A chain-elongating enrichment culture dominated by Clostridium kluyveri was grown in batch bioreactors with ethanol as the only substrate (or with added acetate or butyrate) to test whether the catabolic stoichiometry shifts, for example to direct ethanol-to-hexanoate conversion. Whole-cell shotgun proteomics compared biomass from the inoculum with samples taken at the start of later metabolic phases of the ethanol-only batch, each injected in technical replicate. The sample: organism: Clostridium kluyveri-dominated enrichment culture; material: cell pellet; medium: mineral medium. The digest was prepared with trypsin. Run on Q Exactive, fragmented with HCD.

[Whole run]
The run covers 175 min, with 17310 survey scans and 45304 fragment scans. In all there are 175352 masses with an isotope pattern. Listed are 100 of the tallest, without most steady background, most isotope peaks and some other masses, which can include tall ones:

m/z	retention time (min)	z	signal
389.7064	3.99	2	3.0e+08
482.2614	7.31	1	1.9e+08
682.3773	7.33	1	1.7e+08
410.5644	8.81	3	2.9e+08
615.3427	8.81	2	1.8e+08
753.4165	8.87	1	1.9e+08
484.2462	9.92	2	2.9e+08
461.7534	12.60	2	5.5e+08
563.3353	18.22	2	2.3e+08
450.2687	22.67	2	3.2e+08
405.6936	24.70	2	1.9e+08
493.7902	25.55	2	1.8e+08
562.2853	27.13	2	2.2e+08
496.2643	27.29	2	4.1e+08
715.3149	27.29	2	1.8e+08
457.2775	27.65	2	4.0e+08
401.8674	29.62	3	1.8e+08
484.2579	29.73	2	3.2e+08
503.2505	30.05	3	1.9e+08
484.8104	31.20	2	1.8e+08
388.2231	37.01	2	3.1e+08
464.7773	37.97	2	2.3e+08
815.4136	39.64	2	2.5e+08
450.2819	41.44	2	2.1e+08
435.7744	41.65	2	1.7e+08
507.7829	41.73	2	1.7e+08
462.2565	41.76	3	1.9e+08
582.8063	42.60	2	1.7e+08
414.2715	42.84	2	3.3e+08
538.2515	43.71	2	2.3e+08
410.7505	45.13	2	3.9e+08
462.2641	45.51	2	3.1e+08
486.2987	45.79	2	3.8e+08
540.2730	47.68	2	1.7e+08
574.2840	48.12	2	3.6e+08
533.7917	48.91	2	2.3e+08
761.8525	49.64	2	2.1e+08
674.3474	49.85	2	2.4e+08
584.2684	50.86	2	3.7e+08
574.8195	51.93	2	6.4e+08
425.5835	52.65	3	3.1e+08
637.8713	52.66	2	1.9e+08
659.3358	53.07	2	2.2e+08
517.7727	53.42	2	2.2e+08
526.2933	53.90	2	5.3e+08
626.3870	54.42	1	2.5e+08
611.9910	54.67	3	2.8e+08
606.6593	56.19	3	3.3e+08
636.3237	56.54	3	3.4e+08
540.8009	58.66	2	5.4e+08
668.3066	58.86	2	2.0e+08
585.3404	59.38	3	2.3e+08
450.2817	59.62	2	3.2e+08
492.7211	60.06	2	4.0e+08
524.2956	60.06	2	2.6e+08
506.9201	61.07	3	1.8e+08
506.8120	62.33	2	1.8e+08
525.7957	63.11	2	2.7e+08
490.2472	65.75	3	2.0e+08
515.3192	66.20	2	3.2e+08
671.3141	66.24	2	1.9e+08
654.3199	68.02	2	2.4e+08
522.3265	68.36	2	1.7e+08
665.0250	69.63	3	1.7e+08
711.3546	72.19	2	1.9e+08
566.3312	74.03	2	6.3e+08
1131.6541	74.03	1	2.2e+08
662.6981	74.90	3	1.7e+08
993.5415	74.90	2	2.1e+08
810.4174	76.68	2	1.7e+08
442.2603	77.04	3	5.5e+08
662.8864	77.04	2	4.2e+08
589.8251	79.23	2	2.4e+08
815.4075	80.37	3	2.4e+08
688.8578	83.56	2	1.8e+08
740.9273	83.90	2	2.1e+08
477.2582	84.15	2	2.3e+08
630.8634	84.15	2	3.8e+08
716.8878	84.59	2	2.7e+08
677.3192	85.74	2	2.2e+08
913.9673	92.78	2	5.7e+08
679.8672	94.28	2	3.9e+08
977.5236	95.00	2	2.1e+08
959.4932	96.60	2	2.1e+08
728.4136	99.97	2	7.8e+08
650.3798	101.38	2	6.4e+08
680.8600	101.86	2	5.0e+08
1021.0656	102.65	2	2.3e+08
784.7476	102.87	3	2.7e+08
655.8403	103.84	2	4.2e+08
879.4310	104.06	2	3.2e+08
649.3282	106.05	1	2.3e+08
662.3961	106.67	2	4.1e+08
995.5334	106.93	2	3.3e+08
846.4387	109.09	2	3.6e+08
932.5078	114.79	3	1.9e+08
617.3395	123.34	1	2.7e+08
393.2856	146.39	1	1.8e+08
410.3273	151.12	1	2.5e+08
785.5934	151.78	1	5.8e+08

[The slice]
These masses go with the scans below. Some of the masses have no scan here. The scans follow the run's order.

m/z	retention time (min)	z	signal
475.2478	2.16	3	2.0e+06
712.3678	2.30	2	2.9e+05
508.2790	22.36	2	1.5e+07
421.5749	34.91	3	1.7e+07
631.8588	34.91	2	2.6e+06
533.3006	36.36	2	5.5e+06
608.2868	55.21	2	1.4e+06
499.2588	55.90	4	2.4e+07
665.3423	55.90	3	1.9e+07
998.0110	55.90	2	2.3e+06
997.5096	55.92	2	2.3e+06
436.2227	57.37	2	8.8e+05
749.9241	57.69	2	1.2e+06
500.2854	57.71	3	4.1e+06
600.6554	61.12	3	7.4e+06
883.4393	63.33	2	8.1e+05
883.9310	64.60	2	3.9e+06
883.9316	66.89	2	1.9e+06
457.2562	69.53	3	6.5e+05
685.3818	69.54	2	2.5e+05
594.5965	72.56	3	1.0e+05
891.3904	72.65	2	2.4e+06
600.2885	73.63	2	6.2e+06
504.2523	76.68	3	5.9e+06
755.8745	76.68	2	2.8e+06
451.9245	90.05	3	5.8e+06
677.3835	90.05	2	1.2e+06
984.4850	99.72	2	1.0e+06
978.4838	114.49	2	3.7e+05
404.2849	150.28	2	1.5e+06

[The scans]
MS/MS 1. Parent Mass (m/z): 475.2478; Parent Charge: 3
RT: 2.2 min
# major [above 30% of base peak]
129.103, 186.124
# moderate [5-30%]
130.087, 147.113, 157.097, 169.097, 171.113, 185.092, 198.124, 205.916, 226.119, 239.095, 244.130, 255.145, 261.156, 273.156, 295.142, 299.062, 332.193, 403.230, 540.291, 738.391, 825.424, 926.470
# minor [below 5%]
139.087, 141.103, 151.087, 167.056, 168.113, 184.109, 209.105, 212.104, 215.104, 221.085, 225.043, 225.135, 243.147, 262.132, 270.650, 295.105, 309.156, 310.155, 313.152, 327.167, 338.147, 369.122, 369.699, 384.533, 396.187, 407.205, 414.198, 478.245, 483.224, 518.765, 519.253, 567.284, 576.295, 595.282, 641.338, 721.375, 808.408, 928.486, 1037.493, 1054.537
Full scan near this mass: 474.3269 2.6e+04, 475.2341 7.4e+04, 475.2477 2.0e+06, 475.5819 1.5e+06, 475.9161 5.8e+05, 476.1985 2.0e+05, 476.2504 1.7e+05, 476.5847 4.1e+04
Likeliest peptide: GKSPQTSPTHAANK (confident, 99%)
Ions assigned: {"129.103": "y1-H2O", "186.124": "b2", "226.119": "internal PQ", "738.391": "y7", "926.470": "y9", "273.156": "b3", "540.291": "y5", "403.230": "y4", "157.097": "internal SP-CO", "255.145": "b3-H2O", "169.097": "b2-NH3", "332.193": "y3", "244.130": "y2-NH3", "198.124": "internal PQ-CO", "261.156": "y2", "147.113": "y1", "185.092": "internal SP", "825.424": "y8", "130.087": "y1-NH3", "295.142": "internal SPQ-H2O", "168.113": "b2-H2O", "369.699": "y7++", "641.338": "y6", "327.167": "internal PQT", "567.284": "y11-H2O++", "478.245": "internal PTHAA", "407.205": "internal PTHA", "414.198": "internal SPQT", "576.295": "y11++", "384.533": "y11+++", "519.253": "y10-NH3++", "309.156": "internal PQT-H2O", "209.105": "internal HA", "313.152": "internal SPQ", "270.650": "y5++", "518.765": "y10-H2O++", "1054.537": "y10", "262.132": "y5-NH3++", "243.147": "y2-H2O"}

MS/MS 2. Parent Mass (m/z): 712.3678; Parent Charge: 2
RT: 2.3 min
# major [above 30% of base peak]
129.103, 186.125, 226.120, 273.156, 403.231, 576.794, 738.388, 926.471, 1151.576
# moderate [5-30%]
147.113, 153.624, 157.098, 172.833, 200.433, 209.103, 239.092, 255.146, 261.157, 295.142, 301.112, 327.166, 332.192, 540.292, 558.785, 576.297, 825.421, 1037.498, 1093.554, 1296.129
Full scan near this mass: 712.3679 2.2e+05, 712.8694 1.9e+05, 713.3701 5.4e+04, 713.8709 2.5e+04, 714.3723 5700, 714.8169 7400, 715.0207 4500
The same neutral mass as scan 1, at another charge and at about the same time. Shared peaks include that scan's y2, y3, y4, y5, y7, y8, y9 and y11++.
Likeliest peptide: GKSPQTSPTHAANK (confident, 99%)
Ions assigned: {"129.103": "y1-H2O", "186.125": "b2", "738.388": "y7", "1151.576": "y11", "273.156": "b3", "926.471": "y9", "226.120": "internal PQ", "576.794": "y11++ isotope", "403.231": "y4", "255.146": "b3-H2O", "540.292": "y5", "576.297": "y11++", "261.157": "y2", "825.421": "y8", "332.192": "y3", "147.113": "y1", "327.166": "internal PQT", "1037.498": "y10-NH3", "209.103": "internal HA"}

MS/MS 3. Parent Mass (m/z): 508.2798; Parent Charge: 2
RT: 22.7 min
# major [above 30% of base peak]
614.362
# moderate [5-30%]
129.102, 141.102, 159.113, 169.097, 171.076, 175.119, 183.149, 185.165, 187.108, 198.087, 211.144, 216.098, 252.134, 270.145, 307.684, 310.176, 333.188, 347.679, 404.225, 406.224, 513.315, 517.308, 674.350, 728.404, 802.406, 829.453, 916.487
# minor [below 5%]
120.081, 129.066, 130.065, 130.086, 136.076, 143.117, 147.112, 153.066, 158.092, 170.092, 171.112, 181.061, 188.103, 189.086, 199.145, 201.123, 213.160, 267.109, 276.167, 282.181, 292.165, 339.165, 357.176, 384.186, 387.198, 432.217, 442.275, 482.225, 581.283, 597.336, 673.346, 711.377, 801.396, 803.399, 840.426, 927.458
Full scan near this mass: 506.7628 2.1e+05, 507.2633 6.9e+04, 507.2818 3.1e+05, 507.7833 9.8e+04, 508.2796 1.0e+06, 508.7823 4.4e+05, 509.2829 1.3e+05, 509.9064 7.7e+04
Likeliest peptide: VSTNPIAGTR (confident, 99%)
Ions assigned: {"614.362": "y6", "404.225": "y4", "728.404": "y7", "916.487": "y9", "175.119": "y1", "307.684": "y6++", "829.453": "y8", "517.308": "y5", "333.188": "y3", "183.149": "internal PI-CO", "187.108": "b2", "216.098": "internal TN", "169.097": "b2-H2O", "270.145": "b3-H2O", "159.113": "a2", "171.076": "internal ST-H2O", "406.224": "y8-H2O++", "211.144": "internal PI", "198.087": "internal TN-H2O", "129.066": "internal AG", "158.092": "y1-NH3", "597.336": "y6-NH3", "387.198": "y4-NH3", "482.225": "b5-NH3", "189.086": "internal ST", "282.181": "internal PIA", "384.186": "b4-H2O", "188.103": "internal TN-CO", "276.167": "y2", "711.377": "y7-NH3"}

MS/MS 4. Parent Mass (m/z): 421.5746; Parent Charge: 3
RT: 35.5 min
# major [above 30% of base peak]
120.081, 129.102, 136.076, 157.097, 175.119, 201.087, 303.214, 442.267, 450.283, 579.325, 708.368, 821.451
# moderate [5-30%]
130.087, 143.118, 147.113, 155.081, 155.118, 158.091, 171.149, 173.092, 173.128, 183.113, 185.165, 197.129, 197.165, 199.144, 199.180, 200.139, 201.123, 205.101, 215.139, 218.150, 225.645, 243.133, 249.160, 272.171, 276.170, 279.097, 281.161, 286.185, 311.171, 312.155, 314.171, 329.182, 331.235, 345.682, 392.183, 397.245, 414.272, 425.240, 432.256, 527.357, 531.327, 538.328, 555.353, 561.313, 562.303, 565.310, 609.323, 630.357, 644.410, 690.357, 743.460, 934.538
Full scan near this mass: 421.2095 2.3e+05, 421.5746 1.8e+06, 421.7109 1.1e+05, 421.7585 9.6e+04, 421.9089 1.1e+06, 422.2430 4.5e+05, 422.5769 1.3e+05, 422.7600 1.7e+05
Likeliest peptide: KAEIIEEFKR (confident, 99%)
Ions assigned: {"175.119": "y1", "708.368": "y5", "579.325": "y4", "120.081": "imm. F", "450.283": "y3", "201.087": "internal AE", "821.451": "y6", "442.267": "b4", "303.214": "y2", "215.139": "internal EI-CO", "425.240": "b4-NH3", "312.155": "b3-NH3", "314.171": "internal AEI", "690.357": "y5-H2O", "173.092": "internal AE-CO", "243.133": "internal EI", "414.272": "a4", "934.538": "y7", "183.113": "b2-NH3", "345.682": "y5-H2O++", "561.313": "y4-H2O", "311.171": "b3-H2O", "281.161": "y4-H2O++", "329.182": "b3", "200.139": "b2", "286.185": "y2-NH3", "555.353": "b5", "276.170": "internal FK", "225.645": "y3++", "527.357": "a5", "158.091": "y1-NH3", "562.303": "y4-NH3", "538.328": "b5-NH3"}

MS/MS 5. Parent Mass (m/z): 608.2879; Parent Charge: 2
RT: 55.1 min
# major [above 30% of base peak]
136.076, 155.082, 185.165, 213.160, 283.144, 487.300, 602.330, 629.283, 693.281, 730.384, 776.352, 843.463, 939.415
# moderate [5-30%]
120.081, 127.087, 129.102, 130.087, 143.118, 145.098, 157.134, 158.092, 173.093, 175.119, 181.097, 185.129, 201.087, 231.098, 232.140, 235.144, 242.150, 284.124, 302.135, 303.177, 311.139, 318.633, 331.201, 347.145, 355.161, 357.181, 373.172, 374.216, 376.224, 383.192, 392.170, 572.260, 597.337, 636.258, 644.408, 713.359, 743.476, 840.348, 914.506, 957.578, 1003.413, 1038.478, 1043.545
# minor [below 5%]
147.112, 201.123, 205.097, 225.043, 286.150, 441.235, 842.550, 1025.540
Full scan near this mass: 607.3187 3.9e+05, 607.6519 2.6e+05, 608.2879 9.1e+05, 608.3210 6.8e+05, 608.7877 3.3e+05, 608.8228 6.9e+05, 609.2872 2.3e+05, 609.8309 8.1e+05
Likeliest peptide: IVYFGPM[Oxidation]GC[Carbamidomethyl]R (confident, 99%)
Ions assigned: {"136.076": "imm. Y", "185.165": "a2", "939.415": "y8-CH4SO", "213.160": "b2", "629.283": "y6-CH4SO", "693.281": "y6", "776.352": "y7-CH4SO", "120.081": "imm. F", "1003.413": "y8", "175.119": "y1", "572.260": "y5-CH4SO", "840.348": "y7", "636.258": "y5", "392.170": "y3", "347.145": "y6++", "318.633": "y5++", "376.224": "b3", "1038.478": "y9-CH4SO", "158.092": "y1-NH3"}

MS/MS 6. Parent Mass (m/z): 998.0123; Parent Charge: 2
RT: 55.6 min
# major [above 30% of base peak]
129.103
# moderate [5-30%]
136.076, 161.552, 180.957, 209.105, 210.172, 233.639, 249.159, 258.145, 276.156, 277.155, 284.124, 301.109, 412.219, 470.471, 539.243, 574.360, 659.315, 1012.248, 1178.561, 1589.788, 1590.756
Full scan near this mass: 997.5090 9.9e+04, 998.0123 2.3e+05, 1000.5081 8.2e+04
Likeliest peptide: YLKPGEKPEATFELDEK picked at isotope +1 (probable, 90%)
Ions assigned: {"129.103": "y1-H2O", "249.159": "a2", "258.145": "y2-H2O", "1589.788": "y14", "412.219": "internal KPGE", "276.156": "y2", "1178.561": "y10", "136.076": "imm. Y", "277.155": "b2", "284.124": "internal PGE"}

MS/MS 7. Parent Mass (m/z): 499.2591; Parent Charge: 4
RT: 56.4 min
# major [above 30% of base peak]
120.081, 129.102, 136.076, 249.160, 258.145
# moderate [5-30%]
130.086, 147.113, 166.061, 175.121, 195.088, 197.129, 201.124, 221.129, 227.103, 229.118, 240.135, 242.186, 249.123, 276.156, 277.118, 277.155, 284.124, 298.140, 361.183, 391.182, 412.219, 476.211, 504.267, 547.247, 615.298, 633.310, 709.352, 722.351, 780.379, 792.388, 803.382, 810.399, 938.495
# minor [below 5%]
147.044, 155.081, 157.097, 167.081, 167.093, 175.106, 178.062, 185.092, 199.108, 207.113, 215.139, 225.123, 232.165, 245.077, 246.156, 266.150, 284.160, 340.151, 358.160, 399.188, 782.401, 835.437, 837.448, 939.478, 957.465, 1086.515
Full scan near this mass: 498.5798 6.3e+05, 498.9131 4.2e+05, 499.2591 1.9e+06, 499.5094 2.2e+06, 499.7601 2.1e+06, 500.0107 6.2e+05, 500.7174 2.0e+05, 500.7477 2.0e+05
Likeliest peptide: YLKPGEKPEATFELDEK (probable, 90%)
Ions assigned: {"129.102": "y1-H2O", "120.081": "imm. F", "136.076": "imm. Y", "258.145": "y2-H2O", "249.160": "a2", "276.156": "y2", "504.267": "y4", "391.182": "y3", "130.086": "y1-NH3", "147.113": "y1", "633.310": "y5", "277.155": "b2", "615.298": "y5-H2O", "412.219": "internal KPGE", "242.186": "internal LK", "201.124": "internal LD-CO", "227.103": "internal PE", "284.124": "internal PGE", "780.379": "y6", "298.140": "internal PEA", "229.118": "internal LD", "709.352": "y12-H2O++", "277.118": "internal FE", "221.129": "internal TF-CO", "249.123": "internal TF", "245.077": "internal DE", "199.108": "internal PE-CO", "340.151": "internal ELD-H2O", "155.081": "internal PG", "358.160": "internal ELD", "399.188": "internal PEAT"}

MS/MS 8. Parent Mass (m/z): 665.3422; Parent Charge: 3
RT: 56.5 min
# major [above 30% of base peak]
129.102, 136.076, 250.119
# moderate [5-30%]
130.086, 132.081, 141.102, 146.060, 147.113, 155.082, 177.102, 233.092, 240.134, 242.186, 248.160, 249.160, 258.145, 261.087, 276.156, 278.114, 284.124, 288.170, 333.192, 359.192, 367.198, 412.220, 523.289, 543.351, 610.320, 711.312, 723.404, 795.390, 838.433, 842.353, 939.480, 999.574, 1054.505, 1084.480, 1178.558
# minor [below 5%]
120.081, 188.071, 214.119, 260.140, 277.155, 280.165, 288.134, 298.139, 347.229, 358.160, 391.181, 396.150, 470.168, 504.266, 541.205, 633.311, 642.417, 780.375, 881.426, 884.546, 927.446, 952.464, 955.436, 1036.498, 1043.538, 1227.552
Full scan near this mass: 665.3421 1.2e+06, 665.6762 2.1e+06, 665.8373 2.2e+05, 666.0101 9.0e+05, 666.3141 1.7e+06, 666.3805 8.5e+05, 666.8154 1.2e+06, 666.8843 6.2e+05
Same neutral mass as scan 7, in a different charge state and at about the same time. The peaks in common include scan 7's b2, y1, y2, y3, y4, y5 and y6.
Likeliest peptide: YLKPGEKPEATFELDEK (confident, 99%)
Ions assigned: {"129.102": "y1-H2O", "136.076": "imm. Y", "249.160": "a2", "147.113": "y1", "1178.558": "y10", "284.124": "internal PGE", "258.145": "y2-H2O", "130.086": "y1-NH3", "412.220": "internal KPGE", "276.156": "y2", "795.390": "y14++", "504.266": "y4", "277.155": "b2", "120.081": "imm. F", "391.181": "y3", "952.464": "y8", "881.426": "y7", "358.160": "internal ELD", "780.375": "y6", "633.311": "y5", "280.165": "b5++", "298.139": "internal PEA"}

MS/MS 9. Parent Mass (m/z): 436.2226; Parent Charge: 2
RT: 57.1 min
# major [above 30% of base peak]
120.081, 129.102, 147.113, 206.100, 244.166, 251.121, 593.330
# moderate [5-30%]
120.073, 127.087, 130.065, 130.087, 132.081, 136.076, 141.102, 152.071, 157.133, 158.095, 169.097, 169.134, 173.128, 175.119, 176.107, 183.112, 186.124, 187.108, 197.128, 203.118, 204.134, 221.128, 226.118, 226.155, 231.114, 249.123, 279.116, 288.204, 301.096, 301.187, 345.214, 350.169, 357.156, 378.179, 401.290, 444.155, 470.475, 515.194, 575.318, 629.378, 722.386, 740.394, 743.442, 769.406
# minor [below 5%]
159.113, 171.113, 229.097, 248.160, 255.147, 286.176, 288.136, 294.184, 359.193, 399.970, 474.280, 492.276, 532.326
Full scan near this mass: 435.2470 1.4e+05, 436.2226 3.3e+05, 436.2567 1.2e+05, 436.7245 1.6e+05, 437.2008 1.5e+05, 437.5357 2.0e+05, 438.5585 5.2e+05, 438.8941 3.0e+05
Likeliest peptide: MFTFTPK (confident, 99%)
Ions assigned: {"120.081": "imm. F", "244.166": "y2", "251.121": "a2", "129.102": "y1-H2O", "147.113": "y1", "593.330": "y5", "130.087": "y1-NH3", "221.128": "internal FT-CO", "345.214": "y3", "740.394": "y6", "249.123": "internal FT", "226.155": "y2-H2O", "722.386": "y6-H2O", "575.318": "y5-H2O", "279.116": "b2", "350.169": "internal TFT", "231.114": "internal FT-H2O", "492.276": "y4"}

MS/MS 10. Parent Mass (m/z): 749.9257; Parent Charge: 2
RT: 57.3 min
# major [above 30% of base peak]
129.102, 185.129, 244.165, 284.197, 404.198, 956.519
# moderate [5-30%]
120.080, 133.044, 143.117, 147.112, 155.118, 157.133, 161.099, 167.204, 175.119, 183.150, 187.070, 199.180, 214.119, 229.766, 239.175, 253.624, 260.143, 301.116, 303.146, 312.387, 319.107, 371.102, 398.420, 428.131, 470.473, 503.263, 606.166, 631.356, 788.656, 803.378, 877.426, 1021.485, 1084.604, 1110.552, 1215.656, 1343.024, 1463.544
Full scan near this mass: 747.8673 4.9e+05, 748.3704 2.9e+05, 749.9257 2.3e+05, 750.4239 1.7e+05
Likeliest peptide: ALVMKPIDTQLNR (confident, 99%)
Ions assigned: {"956.519": "y8", "185.129": "b2", "284.197": "b3", "631.356": "y5", "157.133": "a2", "1084.604": "y9", "175.119": "y1", "1215.656": "y10"}

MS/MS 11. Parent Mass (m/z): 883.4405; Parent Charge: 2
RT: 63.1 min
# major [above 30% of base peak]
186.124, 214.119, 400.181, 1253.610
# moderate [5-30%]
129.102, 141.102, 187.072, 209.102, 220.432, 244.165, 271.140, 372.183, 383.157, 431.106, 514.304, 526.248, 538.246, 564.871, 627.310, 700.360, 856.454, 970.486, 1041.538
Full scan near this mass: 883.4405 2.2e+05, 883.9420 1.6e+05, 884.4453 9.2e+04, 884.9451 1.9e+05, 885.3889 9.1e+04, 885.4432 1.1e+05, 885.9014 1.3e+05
Likeliest peptide: NVGEIPDANGVGEVGNPK (confident, 99%)
Ions assigned: {"214.119": "b2", "186.124": "a2", "1253.610": "y13", "400.181": "b4", "1041.538": "y11", "271.140": "b3", "700.360": "y7", "383.157": "b4-NH3", "244.165": "y2", "856.454": "y9", "970.486": "y10", "187.072": "internal GE", "627.310": "y13++", "129.102": "y1-H2O", "514.304": "y5"}

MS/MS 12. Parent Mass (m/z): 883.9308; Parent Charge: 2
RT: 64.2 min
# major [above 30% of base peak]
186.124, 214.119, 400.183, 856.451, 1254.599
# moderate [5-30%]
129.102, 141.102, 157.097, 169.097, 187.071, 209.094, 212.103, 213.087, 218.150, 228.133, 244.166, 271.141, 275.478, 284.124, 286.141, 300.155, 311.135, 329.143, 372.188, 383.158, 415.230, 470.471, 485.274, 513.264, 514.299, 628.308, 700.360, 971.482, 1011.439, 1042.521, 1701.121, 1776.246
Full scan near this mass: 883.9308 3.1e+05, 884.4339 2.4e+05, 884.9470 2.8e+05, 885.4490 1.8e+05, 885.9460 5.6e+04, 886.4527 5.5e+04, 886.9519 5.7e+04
Relative to scan 11, this peptide measures about 0.98 Da heavier. Recurring here: scan 11's b2, b3, b4, y2, y5, y7 and y9. Moved by the same mass: that scan's y10 to 971.482, y11 to 1042.521, y13 to 1254.599.
Likeliest peptide: NVGEIPDAN[Deamidated]GVGEVGNPK (confident, 99%)
Ions assigned: {"214.119": "b2", "186.124": "a2", "400.183": "b4", "1254.599": "y13", "856.451": "y9", "271.141": "b3", "971.482": "y10", "514.299": "y5", "1042.521": "y11", "284.124": "internal PDA", "700.360": "y7", "286.141": "internal VGE", "187.071": "internal GE", "485.274": "a5", "372.188": "a4", "415.230": "y4", "244.166": "y2", "383.158": "b4-NH3", "213.087": "internal PD", "300.155": "internal GEI", "513.264": "b5", "329.143": "internal N[Deamidated]GVG", "212.103": "internal NP", "157.097": "internal VG", "129.102": "y1-H2O"}

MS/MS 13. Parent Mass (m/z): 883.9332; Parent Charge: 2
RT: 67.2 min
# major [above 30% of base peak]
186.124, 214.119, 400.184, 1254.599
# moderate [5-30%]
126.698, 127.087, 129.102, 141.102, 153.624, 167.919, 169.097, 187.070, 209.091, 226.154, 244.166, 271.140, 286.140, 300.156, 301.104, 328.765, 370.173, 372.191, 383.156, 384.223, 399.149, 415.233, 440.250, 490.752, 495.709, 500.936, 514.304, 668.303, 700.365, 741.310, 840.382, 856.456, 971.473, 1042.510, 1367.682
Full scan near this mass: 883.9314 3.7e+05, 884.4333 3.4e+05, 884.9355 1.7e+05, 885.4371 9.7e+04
The same precursor as scan 12, but 3 min later. Recurring here: scan 12's y2, y4, y5, y7, y9, y10, y11 and y13.
Likeliest peptide: NVGEIPDAN[Deamidated]GVGEVGNPK (confident, 99%)
Ions assigned: {"186.124": "a2", "214.119": "b2", "1254.599": "y13", "400.184": "b4", "271.140": "b3", "856.456": "y9", "700.365": "y7", "300.156": "internal GEI", "1042.510": "y11", "514.304": "y5", "415.233": "y4", "244.166": "y2", "286.140": "internal VGE", "971.473": "y10", "383.156": "b4-NH3", "129.102": "y1-H2O", "1367.682": "y14", "372.191": "a4", "226.154": "y2-H2O", "399.149": "internal PDAN[Deamidated]", "187.070": "internal GE"}

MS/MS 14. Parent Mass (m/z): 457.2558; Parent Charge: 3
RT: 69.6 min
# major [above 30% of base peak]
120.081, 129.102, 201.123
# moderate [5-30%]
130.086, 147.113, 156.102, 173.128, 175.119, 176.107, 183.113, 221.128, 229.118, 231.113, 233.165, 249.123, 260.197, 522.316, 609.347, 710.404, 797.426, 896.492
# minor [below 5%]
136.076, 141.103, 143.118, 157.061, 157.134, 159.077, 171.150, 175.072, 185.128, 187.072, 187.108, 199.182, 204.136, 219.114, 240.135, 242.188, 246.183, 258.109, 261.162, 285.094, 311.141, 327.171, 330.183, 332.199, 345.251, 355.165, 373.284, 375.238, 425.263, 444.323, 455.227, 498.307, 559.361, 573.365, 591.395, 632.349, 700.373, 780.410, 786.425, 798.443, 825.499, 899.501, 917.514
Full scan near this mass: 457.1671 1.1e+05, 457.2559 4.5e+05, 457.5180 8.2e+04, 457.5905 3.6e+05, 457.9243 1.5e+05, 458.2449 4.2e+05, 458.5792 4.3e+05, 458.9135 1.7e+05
Likeliest peptide: FLKENM[Oxidation]FAIIK (confident, 99%)
Ions assigned: {"120.081": "imm. F", "129.102": "y1-H2O", "147.113": "y1", "130.086": "y1-NH3", "233.165": "a2", "260.197": "y2", "591.395": "y5", "444.323": "y4", "242.188": "y2-H2O", "332.199": "internal FAI", "261.162": "b2", "373.284": "y3", "917.514": "y8-CH4SO", "632.349": "b5"}

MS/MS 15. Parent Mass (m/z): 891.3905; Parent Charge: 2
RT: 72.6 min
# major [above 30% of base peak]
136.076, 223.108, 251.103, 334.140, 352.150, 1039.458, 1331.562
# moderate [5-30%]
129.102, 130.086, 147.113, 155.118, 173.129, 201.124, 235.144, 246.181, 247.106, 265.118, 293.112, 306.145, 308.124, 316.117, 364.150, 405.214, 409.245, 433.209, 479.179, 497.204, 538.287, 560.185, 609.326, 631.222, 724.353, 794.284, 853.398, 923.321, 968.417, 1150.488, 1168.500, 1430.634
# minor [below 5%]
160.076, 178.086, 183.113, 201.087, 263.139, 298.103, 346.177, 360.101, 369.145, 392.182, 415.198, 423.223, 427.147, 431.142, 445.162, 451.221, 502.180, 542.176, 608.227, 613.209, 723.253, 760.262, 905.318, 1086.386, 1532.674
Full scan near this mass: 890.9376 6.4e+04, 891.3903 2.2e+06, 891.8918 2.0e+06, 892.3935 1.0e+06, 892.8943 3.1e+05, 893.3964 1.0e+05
Likeliest peptide: SYTVYEADEDAEYVK (confident, 99%)
Ions assigned: {"334.140": "b3-H2O", "223.108": "a2", "251.103": "b2", "136.076": "imm. Y", "352.150": "b3", "1331.562": "y11", "1039.458": "y9", "173.129": "internal TV-CO", "1168.500": "y10", "433.209": "b4-H2O", "609.326": "y5", "409.245": "y3", "293.112": "internal YE", "968.417": "y8", "265.118": "internal YT", "235.144": "internal VY-CO", "147.113": "y1", "853.398": "y7", "538.287": "y4", "246.181": "y2", "201.124": "internal TV", "364.150": "internal YEA", "129.102": "y1-H2O", "130.086": "y1-NH3", "247.106": "internal YT-H2O", "724.353": "y6", "1430.634": "y12", "479.179": "internal YEAD", "1150.488": "y10-H2O", "263.139": "internal VY", "451.221": "b4", "431.142": "internal ADED", "183.113": "internal TV-H2O", "392.182": "internal VYE", "201.087": "internal EA", "423.223": "a4", "360.101": "internal DED"}

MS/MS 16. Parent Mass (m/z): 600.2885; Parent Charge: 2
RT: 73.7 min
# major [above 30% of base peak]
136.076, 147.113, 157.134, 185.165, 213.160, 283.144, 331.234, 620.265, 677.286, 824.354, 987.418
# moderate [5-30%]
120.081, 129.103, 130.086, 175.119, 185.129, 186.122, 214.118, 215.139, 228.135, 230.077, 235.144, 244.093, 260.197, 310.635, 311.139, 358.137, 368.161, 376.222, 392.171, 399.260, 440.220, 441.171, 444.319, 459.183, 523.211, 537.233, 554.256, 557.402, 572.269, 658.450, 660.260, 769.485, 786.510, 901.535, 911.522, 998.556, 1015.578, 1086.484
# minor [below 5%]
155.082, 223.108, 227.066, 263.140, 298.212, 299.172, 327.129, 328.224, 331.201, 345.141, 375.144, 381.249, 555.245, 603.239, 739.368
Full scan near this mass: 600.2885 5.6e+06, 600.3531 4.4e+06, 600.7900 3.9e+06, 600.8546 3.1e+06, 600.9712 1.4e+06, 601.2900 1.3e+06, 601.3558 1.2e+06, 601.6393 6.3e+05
Against scan 5, the neutral mass is about 16.00 Da lighter. Shared peaks include that scan's b2, b3, y1 and y3. Shifted by that mass, divided by the ion's charge: that scan's y5 to 620.265, y5++ to 310.635, y6 to 677.286, y7 to 824.354, y8 to 987.418.
Likeliest peptide: IVYFGPMGC[Carbamidomethyl]R (confident, 99%)
Ions assigned: {"185.165": "a2", "136.076": "imm. Y", "677.286": "y6", "987.418": "y8", "213.160": "b2", "824.354": "y7", "283.144": "internal YF-CO", "620.265": "y5", "120.081": "imm. F", "175.119": "y1", "311.139": "internal YF", "660.260": "y6-NH3", "1086.484": "y9", "392.171": "y3", "376.222": "b3", "235.144": "internal VY-CO", "310.635": "y5++", "368.161": "internal YFG", "523.211": "y4", "603.239": "y5-NH3", "155.082": "internal GP", "263.140": "internal VY", "375.144": "y3-NH3"}

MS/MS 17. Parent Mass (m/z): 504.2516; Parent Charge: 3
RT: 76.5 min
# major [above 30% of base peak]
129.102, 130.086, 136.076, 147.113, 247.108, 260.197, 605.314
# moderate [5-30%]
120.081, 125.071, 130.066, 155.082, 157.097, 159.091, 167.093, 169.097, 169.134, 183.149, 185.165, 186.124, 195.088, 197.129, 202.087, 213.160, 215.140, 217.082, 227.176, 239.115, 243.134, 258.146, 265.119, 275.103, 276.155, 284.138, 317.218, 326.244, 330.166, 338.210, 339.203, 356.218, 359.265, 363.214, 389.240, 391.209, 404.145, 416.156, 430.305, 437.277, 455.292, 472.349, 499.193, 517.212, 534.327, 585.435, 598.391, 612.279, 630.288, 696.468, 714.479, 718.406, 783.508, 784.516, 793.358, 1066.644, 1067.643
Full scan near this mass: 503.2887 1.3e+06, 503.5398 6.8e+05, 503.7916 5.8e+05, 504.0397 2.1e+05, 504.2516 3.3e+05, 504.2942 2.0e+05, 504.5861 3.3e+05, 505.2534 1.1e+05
Likeliest peptide: DYHTLYISEIEK (confident, 99%)
Ions assigned: {"136.076": "imm. Y", "129.102": "y1-H2O", "147.113": "y1", "605.314": "y5", "130.086": "y1-NH3", "612.279": "b5-H2O", "499.193": "b4-H2O", "258.146": "y2-H2O", "276.155": "y2", "630.288": "b5", "389.240": "y3", "416.156": "b3", "130.066": "y2-NH3++", "718.406": "y6", "793.358": "b6", "330.166": "internal ISE"}

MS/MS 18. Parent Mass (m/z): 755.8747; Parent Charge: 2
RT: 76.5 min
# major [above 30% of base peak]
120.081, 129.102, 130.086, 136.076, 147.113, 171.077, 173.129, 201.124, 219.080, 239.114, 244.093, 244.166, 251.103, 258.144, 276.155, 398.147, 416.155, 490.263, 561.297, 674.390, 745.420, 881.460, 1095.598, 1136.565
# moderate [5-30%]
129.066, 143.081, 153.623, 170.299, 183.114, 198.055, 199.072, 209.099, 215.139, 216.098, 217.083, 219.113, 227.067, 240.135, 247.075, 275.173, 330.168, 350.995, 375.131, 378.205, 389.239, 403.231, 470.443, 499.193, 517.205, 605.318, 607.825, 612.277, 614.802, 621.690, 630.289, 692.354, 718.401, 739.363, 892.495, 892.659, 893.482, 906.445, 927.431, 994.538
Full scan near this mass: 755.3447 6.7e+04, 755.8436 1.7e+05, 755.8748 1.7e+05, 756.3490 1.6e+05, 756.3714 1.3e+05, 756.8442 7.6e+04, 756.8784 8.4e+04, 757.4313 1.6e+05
The same neutral mass as scan 17, at another charge and at about the same time. The peaks in common include scan 17's b3, b5, y1, y2, y3, y5 and y6.
Likeliest peptide: DYHTLYISEIEK (confident, 99%)
Ions assigned: {"129.102": "y1-H2O", "147.113": "y1", "258.144": "y2-H2O", "416.155": "b3", "136.076": "imm. Y", "130.086": "y1-NH3", "398.147": "b3-H2O", "251.103": "a2", "1095.598": "y9", "881.460": "y7", "276.155": "y2", "994.538": "y8", "517.205": "b4", "612.277": "b5-H2O", "607.825": "y10-H2O++", "718.401": "y6", "499.193": "b4-H2O", "630.289": "b5", "330.168": "internal ISE", "906.445": "b7", "605.318": "y5", "389.239": "y3", "378.205": "internal TLY"}
Looks chimeric with: DMQDEFALASQQK [z=2] - b2 247.075, y2 275.173, y3 403.231, y4 490.263, y5 561.297, y7 745.420, y8 892.495, y10 1136.565

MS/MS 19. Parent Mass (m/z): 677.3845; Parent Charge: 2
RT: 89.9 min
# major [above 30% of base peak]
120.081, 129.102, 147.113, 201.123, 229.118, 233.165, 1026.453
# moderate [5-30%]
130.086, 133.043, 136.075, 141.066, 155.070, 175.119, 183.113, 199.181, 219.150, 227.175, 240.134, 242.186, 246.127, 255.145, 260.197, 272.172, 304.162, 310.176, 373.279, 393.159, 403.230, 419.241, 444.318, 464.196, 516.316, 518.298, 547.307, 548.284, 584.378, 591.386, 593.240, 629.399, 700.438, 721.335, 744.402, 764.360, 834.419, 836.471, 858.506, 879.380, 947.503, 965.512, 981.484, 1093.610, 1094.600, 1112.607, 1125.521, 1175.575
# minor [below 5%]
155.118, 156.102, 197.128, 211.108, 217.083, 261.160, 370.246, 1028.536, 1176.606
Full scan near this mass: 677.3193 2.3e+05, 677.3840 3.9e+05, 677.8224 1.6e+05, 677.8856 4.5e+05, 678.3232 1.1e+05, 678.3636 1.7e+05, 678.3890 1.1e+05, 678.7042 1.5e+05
Compared with scan 14, the neutral mass is about 15.99 Da lighter. Shared peaks include that scan's b2, y1, y2, y3, y4 and y5.
Likeliest peptide: FLKENMFAIIK (confident, 99%)
Ions assigned: {"129.102": "y1-H2O", "120.081": "imm. F", "233.165": "a2", "147.113": "y1", "260.197": "y2", "965.512": "y8", "130.086": "y1-NH3", "1093.610": "y9", "547.307": "y9++", "242.186": "y2-H2O", "981.484": "b8", "444.318": "y4", "947.503": "y8-H2O", "836.471": "y7", "464.196": "internal NMFA", "393.159": "internal NMF", "373.279": "y3", "591.386": "y5", "518.298": "b4", "261.160": "b2"}

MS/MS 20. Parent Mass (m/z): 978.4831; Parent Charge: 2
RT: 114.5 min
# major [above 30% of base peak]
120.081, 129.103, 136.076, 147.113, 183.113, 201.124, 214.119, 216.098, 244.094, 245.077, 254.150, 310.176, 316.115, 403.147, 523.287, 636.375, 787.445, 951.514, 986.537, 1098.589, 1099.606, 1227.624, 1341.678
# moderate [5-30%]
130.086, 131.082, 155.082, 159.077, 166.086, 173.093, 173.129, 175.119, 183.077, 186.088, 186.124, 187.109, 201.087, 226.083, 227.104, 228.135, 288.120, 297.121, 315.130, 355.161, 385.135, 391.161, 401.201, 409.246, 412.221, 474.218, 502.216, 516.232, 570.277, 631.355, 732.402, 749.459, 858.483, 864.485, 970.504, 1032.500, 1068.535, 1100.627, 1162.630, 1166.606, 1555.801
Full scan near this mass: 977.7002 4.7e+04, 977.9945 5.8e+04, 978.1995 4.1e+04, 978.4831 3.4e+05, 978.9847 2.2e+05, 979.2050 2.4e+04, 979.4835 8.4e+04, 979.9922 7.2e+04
Likeliest peptide: ISAEDVNEFSDLINVYK (confident, 99%)
Ions assigned: {"129.103": "y1-H2O", "183.113": "b2-H2O", "523.287": "y4", "1098.589": "y9", "310.176": "y2", "254.150": "b3-H2O", "120.081": "imm. F", "951.514": "y8", "245.077": "internal ED", "316.115": "internal AED", "244.094": "internal NE", "1341.678": "y11", "216.098": "internal NE-CO", "201.124": "b2", "403.147": "internal SAED", "636.375": "y5", "147.113": "y1", "136.076": "imm. Y", "214.119": "internal VN", "1227.624": "y10", "749.459": "y6", "201.087": "internal AE", "516.232": "b5", "173.129": "a2", "288.120": "internal SAE", "391.161": "internal NEF", "159.077": "internal SA", "130.086": "y1-NH3", "173.093": "internal AE-CO", "409.246": "y3", "131.082": "internal SA-CO", "228.135": "internal IN", "864.485": "y7", "186.124": "internal VN-CO", "183.077": "internal AE-H2O", "226.083": "internal NE-H2O", "401.201": "b4"}

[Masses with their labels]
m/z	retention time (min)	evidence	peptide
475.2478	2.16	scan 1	GKSPQTSPTHAANK
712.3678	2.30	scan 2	GKSPQTSPTHAANK
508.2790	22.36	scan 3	VSTNPIAGTR
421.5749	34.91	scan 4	KAEIIEEFKR
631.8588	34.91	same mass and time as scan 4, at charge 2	KAEIIEEFKR
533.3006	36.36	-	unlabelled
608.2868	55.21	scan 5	IVYFGPM[Oxidation]GC[Carbamidomethyl]R
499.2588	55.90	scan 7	YLKPGEKPEATFELDEK
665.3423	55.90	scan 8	YLKPGEKPEATFELDEK
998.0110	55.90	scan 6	YLKPGEKPEATFELDEK picked at isotope +1
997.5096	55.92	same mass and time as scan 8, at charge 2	YLKPGEKPEATFELDEK
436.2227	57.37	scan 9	MFTFTPK
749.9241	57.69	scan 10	ALVMKPIDTQLNR
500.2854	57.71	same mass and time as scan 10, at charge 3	ALVMKPIDTQLNR
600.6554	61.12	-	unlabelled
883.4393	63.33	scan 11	NVGEIPDANGVGEVGNPK
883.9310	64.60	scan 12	NVGEIPDAN[Deamidated]GVGEVGNPK
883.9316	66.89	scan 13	NVGEIPDAN[Deamidated]GVGEVGNPK
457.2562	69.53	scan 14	FLKENM[Oxidation]FAIIK
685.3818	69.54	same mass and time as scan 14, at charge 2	FLKENM[Oxidation]FAIIK
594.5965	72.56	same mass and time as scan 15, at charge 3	SYTVYEADEDAEYVK
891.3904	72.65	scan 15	SYTVYEADEDAEYVK
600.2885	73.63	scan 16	IVYFGPMGC[Carbamidomethyl]R
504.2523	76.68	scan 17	DYHTLYISEIEK
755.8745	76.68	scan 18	DYHTLYISEIEK
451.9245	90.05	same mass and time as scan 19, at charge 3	FLKENMFAIIK
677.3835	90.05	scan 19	FLKENMFAIIK
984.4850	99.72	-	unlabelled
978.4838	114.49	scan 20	ISAEDVNEFSDLINVYK
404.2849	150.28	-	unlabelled